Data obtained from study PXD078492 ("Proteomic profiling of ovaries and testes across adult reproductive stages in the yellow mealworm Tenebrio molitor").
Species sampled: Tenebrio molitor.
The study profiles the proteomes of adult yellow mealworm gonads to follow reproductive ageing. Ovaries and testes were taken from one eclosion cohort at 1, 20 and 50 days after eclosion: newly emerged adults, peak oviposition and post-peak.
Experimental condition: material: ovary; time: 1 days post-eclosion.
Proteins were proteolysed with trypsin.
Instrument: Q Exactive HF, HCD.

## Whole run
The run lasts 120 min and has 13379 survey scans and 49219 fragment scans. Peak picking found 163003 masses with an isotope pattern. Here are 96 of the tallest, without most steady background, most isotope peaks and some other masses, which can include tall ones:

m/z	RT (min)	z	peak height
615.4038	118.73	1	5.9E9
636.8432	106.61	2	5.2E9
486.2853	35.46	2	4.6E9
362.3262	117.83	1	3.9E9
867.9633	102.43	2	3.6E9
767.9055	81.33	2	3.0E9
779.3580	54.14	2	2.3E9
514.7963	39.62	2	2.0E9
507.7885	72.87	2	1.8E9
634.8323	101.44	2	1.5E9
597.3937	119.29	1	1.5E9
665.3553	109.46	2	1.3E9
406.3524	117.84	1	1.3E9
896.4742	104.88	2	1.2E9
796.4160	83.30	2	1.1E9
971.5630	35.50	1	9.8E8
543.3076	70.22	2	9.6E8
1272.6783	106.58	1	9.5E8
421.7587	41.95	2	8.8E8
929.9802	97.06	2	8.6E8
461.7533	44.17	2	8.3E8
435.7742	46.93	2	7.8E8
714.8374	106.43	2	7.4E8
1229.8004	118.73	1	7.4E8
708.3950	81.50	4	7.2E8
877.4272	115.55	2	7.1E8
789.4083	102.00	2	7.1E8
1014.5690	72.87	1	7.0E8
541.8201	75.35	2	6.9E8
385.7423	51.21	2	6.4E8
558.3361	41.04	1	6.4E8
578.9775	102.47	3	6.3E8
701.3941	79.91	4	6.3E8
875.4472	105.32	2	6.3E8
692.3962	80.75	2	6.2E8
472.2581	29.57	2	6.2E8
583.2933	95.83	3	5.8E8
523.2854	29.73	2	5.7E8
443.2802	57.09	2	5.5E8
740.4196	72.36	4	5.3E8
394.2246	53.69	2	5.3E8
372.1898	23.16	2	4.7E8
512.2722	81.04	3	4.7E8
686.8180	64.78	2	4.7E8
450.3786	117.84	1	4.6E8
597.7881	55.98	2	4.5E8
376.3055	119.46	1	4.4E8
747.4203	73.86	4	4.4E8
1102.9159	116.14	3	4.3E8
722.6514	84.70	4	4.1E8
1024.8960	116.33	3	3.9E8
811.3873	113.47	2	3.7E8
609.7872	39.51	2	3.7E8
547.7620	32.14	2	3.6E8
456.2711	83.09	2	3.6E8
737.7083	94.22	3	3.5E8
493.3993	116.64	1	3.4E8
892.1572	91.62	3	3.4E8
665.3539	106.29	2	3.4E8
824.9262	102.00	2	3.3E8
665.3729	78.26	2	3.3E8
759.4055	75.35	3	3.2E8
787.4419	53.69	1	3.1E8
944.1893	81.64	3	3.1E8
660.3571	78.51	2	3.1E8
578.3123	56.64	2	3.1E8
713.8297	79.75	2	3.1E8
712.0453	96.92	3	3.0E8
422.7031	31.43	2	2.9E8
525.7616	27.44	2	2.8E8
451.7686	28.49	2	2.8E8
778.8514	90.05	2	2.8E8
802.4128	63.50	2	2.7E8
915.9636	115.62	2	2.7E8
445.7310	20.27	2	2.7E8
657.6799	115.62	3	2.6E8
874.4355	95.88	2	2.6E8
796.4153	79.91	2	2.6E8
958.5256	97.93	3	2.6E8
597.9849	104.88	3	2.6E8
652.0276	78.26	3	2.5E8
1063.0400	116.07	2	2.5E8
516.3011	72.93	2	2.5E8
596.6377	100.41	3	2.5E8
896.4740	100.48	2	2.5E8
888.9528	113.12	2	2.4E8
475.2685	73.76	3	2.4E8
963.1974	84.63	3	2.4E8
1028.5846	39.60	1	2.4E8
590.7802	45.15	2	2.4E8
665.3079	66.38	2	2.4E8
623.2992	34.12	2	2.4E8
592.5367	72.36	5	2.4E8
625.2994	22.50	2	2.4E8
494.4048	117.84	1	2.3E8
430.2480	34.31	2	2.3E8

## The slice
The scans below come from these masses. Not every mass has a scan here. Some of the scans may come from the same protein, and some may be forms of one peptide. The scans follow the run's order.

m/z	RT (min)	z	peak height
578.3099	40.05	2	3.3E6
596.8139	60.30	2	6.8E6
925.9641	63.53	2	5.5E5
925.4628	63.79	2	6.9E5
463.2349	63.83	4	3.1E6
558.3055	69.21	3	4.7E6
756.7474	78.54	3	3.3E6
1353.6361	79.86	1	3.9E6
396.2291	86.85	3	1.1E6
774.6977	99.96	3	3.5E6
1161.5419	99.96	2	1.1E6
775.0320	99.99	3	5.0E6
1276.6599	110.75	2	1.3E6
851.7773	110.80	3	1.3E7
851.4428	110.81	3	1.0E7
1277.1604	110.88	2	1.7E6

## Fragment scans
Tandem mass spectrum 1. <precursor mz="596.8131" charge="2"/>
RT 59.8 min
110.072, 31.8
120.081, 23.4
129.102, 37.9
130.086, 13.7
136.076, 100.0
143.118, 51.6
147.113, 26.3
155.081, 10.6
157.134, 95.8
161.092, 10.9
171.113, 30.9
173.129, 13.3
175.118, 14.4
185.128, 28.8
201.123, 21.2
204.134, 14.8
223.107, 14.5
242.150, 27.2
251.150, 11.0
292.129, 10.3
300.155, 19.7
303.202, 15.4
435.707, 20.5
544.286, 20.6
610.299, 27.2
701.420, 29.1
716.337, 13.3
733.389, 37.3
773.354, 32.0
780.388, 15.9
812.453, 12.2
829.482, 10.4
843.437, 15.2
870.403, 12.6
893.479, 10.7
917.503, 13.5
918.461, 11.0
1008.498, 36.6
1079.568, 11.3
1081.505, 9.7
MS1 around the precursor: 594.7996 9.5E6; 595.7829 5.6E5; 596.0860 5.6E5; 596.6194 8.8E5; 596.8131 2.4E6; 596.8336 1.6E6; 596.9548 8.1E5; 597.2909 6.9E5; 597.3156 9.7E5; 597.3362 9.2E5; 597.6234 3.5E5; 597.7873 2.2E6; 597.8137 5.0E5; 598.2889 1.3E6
Annotation:
- 136.076: imm(Y)
- 157.134: a2
- 129.102: y1-H2O
- 1008.498: y8
- 185.128: b2
- 147.113: y1
- 300.155: b3
- 780.388: y6
- 130.086: y1-NH3
- 893.479: y7
Rank 1: AIDLNQEVYK
Match probability: 0.90
Other possibilities: nothing close
Another precursor seems to contribute: ISYQGEVIVGK, 2+, precursor 596.83. Ions: b2 201.123, y2 204.134, y3 303.202, y7 701.420, y8 829.482, y10 1079.568

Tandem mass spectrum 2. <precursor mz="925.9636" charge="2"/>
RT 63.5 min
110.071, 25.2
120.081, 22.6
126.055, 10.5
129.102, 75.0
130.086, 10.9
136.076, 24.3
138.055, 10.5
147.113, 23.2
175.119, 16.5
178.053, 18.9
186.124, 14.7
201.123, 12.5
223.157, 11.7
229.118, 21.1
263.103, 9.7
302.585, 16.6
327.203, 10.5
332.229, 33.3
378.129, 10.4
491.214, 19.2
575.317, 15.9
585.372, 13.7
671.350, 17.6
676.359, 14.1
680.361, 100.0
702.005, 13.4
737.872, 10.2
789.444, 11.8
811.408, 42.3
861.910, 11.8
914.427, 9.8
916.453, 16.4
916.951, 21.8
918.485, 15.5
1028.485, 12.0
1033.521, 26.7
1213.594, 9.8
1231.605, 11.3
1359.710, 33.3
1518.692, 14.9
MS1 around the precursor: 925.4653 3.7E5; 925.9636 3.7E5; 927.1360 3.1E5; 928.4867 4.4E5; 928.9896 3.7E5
Annotation:
- 680.361: y13++
- 129.102: y1-H2O
- 811.408: y15++
- 332.229: y3
- 1359.710: y13
- 1033.521: y10
- 147.113: y1
- 120.081: imm(F)
- 916.951: precursor-NH3++
- 229.118: b2
- 491.214: b4
- 671.350: y13-H2O++
- 916.453: precursor-H2O++
- 575.317: y6
- 918.485: y9
- 1518.692: b14
- 186.124: GK internal
- 676.359: y7
- 201.123: a2
- 789.444: y8
- 130.086: y1-NH3
- 327.203: PTK internal
- 378.129: DFD internal
- 737.872: y14++
- 914.427: b8-H2O
- 263.103: DF internal
Rank 1: LDFDPTKDELTGADGKK isolated at M+1
Match probability: 0.99
Other possibilities: nothing close

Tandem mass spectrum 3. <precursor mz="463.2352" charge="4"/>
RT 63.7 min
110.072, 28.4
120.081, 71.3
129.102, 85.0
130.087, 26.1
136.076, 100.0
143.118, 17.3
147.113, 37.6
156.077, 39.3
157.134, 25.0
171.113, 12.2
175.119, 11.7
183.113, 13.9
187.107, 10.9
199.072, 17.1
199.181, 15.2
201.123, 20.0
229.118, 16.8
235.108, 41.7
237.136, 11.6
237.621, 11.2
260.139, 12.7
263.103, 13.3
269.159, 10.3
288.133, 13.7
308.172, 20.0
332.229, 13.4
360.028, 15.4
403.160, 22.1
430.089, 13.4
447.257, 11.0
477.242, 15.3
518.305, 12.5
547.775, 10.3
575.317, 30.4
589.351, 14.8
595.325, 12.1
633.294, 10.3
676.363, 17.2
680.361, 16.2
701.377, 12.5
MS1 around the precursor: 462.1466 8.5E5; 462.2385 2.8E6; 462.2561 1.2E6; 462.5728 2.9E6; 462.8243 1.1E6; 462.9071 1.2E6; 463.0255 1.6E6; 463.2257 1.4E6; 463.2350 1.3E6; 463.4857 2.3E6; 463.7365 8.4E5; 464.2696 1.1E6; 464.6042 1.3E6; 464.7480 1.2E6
Annotation:
- 129.102: y1-H2O
- 120.081: imm(F)
- 147.113: y1
- 575.317: y6
- 130.087: y1-NH3
- 201.123: a2
- 676.363: y7
- 229.118: b2
- 680.361: y13++
- 332.229: y3
- 447.257: y4
Rank 1: LDFDPTKDELTGADGKK
Match probability: 0.90
Other possibilities: nothing close

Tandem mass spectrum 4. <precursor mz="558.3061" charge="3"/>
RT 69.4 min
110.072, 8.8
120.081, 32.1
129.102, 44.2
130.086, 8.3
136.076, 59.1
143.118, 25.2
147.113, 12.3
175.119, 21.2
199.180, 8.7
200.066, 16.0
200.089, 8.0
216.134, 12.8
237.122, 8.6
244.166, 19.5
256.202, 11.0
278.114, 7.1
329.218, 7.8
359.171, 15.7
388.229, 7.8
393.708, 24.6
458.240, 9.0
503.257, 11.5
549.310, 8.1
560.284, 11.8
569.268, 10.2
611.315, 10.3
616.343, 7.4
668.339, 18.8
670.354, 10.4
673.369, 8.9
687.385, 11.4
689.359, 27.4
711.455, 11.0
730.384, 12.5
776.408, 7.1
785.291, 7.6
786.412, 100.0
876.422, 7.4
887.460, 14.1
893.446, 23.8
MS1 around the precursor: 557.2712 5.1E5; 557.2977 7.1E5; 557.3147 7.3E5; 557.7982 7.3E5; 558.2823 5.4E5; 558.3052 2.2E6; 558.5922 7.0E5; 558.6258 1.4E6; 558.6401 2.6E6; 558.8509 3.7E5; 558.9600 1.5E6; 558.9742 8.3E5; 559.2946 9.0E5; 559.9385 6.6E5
Annotation:
- 786.412: y7
- 120.081: imm(F)
- 689.359: y6
- 393.708: y7++
- 175.119: y1
- 359.171: PFN internal
- 887.460: y8
- 216.134: b2
- 687.385: b6
- 670.354: b6-NH3
- 458.240: PFNV internal
- 329.218: b3
Rank 1: SKIPFNVTPGSEQIR
Match probability: 0.99
Other possibilities: nothing close

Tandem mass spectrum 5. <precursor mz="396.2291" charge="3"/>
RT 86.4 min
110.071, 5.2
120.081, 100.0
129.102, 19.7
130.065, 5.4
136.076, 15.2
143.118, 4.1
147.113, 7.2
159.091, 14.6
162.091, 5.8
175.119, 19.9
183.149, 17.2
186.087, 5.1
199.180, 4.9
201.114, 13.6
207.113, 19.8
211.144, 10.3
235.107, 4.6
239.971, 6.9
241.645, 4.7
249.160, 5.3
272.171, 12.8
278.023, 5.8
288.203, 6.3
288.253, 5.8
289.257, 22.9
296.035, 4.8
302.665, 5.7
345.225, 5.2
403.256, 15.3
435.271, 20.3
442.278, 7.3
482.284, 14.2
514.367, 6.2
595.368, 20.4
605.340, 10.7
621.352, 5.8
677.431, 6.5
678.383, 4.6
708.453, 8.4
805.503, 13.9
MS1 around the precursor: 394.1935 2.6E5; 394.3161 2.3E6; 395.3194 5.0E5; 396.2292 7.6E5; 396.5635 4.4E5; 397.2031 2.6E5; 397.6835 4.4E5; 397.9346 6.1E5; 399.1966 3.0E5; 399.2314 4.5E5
Annotation:
- 120.081: imm(F)
- 595.368: y5
- 435.271: IIHA internal
- 175.119: y1
- 207.113: a2
- 183.149: PI-CO internal
- 403.256: y7++
- 482.284: y4
- 805.503: y7
- 211.144: PI internal
- 708.453: y6
- 110.071: imm(H)
- 345.225: y3
- 241.645: y4++
- 235.107: b2
Rank 1: FSFPIIHAVR
Match probability: 0.99
Other possibilities: nothing close

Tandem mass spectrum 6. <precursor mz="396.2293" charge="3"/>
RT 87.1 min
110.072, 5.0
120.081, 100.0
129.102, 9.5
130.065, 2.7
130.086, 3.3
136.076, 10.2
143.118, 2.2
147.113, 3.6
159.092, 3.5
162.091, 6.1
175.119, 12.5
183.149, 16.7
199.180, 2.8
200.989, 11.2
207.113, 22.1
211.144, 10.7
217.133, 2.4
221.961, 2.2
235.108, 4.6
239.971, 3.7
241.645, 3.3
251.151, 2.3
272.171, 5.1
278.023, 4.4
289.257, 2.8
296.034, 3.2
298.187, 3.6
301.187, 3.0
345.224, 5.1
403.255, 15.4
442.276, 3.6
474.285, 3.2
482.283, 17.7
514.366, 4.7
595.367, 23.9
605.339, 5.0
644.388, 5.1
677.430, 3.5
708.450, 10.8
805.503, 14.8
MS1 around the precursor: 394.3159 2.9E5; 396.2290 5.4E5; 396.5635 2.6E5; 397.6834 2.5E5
Same precursor as scan 5. The peaks in common include scan 5's y1, y3, y4, y4++, y5, y6, y7 and y7++.
Annotation:
- 120.081: imm(F)
- 595.367: y5
- 207.113: a2
- 482.283: y4
- 183.149: PI-CO internal
- 403.255: y7++
- 805.503: y7
- 175.119: y1
- 708.450: y6
- 211.144: PI internal
- 345.224: y3
- 110.072: imm(H)
- 235.108: b2
- 298.187: y5++
- 241.645: y4++
- 251.151: IH internal
Rank 1: FSFPIIHAVR
Match probability: 0.99
Other possibilities: nothing close

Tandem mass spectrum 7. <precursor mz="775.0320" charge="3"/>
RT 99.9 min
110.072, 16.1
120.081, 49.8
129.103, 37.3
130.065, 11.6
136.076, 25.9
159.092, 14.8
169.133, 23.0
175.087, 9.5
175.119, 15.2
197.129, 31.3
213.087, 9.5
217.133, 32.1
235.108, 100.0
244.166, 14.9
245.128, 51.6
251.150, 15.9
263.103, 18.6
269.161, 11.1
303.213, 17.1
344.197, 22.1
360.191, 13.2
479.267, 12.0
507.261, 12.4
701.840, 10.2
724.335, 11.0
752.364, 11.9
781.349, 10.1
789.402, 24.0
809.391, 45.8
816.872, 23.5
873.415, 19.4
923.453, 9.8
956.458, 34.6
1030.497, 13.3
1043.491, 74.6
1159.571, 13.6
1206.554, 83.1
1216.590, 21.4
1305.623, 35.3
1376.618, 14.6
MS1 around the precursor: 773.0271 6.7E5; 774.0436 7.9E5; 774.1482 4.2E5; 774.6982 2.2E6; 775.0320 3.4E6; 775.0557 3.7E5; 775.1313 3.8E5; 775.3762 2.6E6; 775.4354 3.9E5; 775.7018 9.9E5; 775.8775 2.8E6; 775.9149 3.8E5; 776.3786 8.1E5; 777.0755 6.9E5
Annotation:
- 235.108: a2
- 120.081: imm(F)
- 129.103: y1-H2O
- 789.402: y6
- 816.872: y14++
- 1216.590: y10
- 873.415: y15++
- 263.103: b2
- 303.213: y2
- 159.092: imm(W)
- 1376.618: y11
- 1159.571: y9
- 1030.497: y19++
- 724.335: y12++
- 781.349: y13++
Rank 1: DFGGTVLANAC[Carbamidomethyl]GPC[Carbamidomethyl]IGQWDRK isolated at M+1
Match probability: 0.99
Other possibilities: nothing close

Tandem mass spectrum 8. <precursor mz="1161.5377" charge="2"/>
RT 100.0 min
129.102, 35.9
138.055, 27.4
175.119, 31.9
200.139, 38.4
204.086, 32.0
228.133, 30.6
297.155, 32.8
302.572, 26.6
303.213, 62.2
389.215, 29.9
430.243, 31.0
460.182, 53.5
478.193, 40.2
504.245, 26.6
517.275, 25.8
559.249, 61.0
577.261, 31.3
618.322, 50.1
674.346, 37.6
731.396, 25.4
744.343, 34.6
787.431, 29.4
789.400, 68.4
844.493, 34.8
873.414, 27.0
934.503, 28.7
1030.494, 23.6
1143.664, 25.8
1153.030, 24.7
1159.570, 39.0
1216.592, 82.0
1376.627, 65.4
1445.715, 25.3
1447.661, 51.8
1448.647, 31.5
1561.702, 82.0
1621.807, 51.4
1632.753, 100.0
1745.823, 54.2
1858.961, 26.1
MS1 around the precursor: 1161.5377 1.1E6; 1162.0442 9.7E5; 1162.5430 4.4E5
Annotation:
- 1632.753: y14
- 1216.592: y10
- 1561.702: y13
- 789.400: y6
- 1376.627: y11
- 303.213: y2
- 559.249: b6-H2O
- 1745.823: y15
- 460.182: b5-H2O
- 1447.661: y12
- 478.193: b5
- 1159.570: y9
- 129.102: y1-H2O
- 577.261: b6
- 873.414: y15++
- 1153.030: precursor-NH3++
- 1030.494: y19++
Rank 1: DFGGTVLANAC[Carbamidomethyl]GPC[Carbamidomethyl]IGQWDRK
Match probability: 0.99
Other possibilities: nothing close

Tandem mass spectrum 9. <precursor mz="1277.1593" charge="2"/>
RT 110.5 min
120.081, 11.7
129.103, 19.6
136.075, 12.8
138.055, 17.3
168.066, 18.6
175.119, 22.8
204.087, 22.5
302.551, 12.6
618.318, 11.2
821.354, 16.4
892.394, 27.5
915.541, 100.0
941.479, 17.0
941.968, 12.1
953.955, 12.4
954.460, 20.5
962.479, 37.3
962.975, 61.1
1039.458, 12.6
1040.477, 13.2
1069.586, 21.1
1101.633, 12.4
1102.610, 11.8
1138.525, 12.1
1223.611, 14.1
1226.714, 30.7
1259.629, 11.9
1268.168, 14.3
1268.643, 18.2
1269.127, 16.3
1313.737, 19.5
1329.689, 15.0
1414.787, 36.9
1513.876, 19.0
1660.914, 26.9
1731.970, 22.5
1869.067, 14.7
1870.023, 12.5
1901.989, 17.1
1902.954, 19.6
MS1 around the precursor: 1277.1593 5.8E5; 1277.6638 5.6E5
Annotation:
- 1414.787: y14
- 1226.714: y12
- 892.394: b9
- 1660.914: y16
- 175.119: y1
- 1731.970: y17
- 1069.586: y21++
- 1313.737: y13
- 1513.876: y15
- 821.354: b8
- 1039.458: b10
- 1138.525: b11
- 120.081: imm(F)
Rank 1: NDANPATHAFVTSPELVTALSIAGR isolated at M+1
Match probability: 0.90
Other possibilities: nothing close

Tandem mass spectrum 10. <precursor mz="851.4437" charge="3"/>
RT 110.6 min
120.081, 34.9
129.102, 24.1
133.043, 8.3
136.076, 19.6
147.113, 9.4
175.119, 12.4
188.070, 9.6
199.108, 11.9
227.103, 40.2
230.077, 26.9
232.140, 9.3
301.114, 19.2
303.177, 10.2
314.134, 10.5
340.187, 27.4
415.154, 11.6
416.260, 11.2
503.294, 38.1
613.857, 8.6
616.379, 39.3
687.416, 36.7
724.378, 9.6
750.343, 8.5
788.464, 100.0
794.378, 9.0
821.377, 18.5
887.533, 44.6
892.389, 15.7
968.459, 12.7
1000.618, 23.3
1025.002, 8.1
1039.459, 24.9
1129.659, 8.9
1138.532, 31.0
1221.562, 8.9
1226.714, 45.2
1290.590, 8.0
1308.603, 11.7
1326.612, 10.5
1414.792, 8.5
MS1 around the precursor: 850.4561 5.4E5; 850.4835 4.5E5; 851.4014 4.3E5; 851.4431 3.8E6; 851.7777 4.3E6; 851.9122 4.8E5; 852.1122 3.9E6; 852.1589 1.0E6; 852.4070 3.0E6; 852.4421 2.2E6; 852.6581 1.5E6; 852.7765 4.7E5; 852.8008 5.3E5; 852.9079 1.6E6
Annotation:
- 788.464: y8
- 1226.714: y12
- 887.533: y9
- 227.103: PE internal
- 616.379: y6
- 503.294: y5
- 687.416: y7
- 120.081: imm(F)
- 1138.532: b11
- 340.187: PEL internal
- 230.077: b2
- 1039.459: b10
- 1000.618: y10
- 301.114: b3
- 892.389: b9
- 175.119: y1
- 199.108: PE-CO internal
- 1308.603: b13-H2O
- 415.154: b4
- 416.260: y4
- 1326.612: b13
- 314.134: SPE internal
- 303.177: y3
- 232.140: y2
- 1221.562: b12-H2O
- 1129.659: y11
- 613.857: y12++
- 1414.792: y14
Rank 1: NDANPATHAFVTSPELVTALSIAGR
Match probability: 0.99
Other possibilities: nothing close

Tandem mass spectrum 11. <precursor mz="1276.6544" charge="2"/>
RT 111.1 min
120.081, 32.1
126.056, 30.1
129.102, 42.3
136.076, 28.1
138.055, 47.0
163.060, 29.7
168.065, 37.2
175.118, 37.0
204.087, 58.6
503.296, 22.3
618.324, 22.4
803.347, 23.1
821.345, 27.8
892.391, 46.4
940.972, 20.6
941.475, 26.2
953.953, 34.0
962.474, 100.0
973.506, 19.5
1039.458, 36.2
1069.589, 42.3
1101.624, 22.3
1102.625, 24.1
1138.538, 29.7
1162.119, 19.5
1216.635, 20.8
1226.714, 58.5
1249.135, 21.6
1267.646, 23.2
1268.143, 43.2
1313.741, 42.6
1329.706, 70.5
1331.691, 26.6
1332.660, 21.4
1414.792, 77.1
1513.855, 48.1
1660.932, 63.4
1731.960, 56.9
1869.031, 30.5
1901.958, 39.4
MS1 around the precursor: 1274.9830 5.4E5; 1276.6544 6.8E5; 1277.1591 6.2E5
Same neutral mass as scan 10, at another charge. Recurring here: scan 10's b9, b10, b11, y1, y5, y12 and y14.
Annotation:
- 1414.792: y14
- 1660.932: y16
- 1226.714: y12
- 1731.960: y17
- 1513.855: y15
- 892.391: b9
- 1268.143: precursor-NH3++
- 1313.741: y13
- 1069.589: y21++
- 175.118: y1
- 1039.458: b10
- 120.081: imm(F)
- 1869.031: y18
- 1138.538: b11
- 821.345: b8
- 1267.646: precursor-H2O++
- 803.347: b8-H2O
- 503.296: y5
- 1162.119: y23++
Rank 1: NDANPATHAFVTSPELVTALSIAGR
Match probability: 0.90
Other possibilities: nothing close

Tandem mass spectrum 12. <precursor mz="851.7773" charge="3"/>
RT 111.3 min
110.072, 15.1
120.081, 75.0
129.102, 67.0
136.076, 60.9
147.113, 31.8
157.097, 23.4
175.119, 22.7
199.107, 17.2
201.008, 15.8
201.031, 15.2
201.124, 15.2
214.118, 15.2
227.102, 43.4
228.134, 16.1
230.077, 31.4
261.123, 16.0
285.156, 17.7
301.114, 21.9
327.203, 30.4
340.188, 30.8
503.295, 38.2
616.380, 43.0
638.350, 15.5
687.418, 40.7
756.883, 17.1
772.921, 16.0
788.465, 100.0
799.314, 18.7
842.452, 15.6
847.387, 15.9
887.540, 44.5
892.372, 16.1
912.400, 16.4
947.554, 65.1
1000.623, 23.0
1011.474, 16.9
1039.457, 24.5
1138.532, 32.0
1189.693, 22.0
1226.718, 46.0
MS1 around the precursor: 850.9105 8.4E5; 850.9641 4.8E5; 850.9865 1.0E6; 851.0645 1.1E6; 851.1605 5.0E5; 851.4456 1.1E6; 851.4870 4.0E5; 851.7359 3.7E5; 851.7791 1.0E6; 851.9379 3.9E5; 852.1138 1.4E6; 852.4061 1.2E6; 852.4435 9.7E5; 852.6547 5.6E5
Annotation:
- 788.465: y8
- 120.081: imm(F)
- 1226.718: y12
- 887.540: y9
- 227.102: PE internal
- 616.380: y6
- 687.418: y7
- 503.295: y5
- 1138.532: b11
- 230.077: b2
- 340.188: PEL internal
- 1039.457: b10
- 1000.623: y10
- 175.119: y1
- 301.114: b3
- 199.107: PE-CO internal
- 1011.474: a10
- 201.124: VT internal
- 110.072: imm(H)
Rank 1: NDANPATHAFVTSPELVTALSIAGR isolated at M+1
Match probability: 0.99
Other possibilities: nothing close

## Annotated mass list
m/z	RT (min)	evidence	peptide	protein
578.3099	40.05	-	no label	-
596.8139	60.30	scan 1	AIDLNQEVYK	Citrate hydro-lyase (A0A8J6HPP6)
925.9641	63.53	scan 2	LDFDPTKDELTGADGKK isolated at M+1	Citrate hydro-lyase (A0A8J6HPP6)
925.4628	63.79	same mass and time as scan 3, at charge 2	LDFDPTKDELTGADGKK	Citrate hydro-lyase (A0A8J6HPP6)
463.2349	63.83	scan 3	LDFDPTKDELTGADGKK	Citrate hydro-lyase (A0A8J6HPP6)
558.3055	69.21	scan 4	SKIPFNVTPGSEQIR	Citrate hydro-lyase (A0A8J6HPP6)
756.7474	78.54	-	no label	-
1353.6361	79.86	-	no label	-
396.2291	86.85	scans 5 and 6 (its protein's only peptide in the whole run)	FSFPIIHAVR	receptor protein-tyrosine kinase (A0A8J6LB32) (rests on one peptide)
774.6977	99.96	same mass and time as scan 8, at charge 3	DFGGTVLANAC[Carbamidomethyl]GPC[Carbamidomethyl]IGQWDRK	Citrate hydro-lyase (A0A8J6HPP6)
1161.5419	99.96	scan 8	DFGGTVLANAC[Carbamidomethyl]GPC[Carbamidomethyl]IGQWDRK	Citrate hydro-lyase (A0A8J6HPP6)
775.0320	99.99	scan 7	DFGGTVLANAC[Carbamidomethyl]GPC[Carbamidomethyl]IGQWDRK isolated at M+1	Citrate hydro-lyase (A0A8J6HPP6)
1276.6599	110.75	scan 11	NDANPATHAFVTSPELVTALSIAGR	Citrate hydro-lyase (A0A8J6HPP6)
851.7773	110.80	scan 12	NDANPATHAFVTSPELVTALSIAGR isolated at M+1	Citrate hydro-lyase (A0A8J6HPP6)
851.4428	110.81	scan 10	NDANPATHAFVTSPELVTALSIAGR	Citrate hydro-lyase (A0A8J6HPP6)
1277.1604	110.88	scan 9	NDANPATHAFVTSPELVTALSIAGR isolated at M+1	Citrate hydro-lyase (A0A8J6HPP6)

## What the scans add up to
- Scans 1, 2, 3, 4, 7, 8, 9, 10, 11 and 12: 5 peptides of Citrate hydro-lyase (GEV33_003536, A0A8J6HPP6). These scans cover residues 109-118, 377-391, 405-425 and 447-488 of its 1497 residues.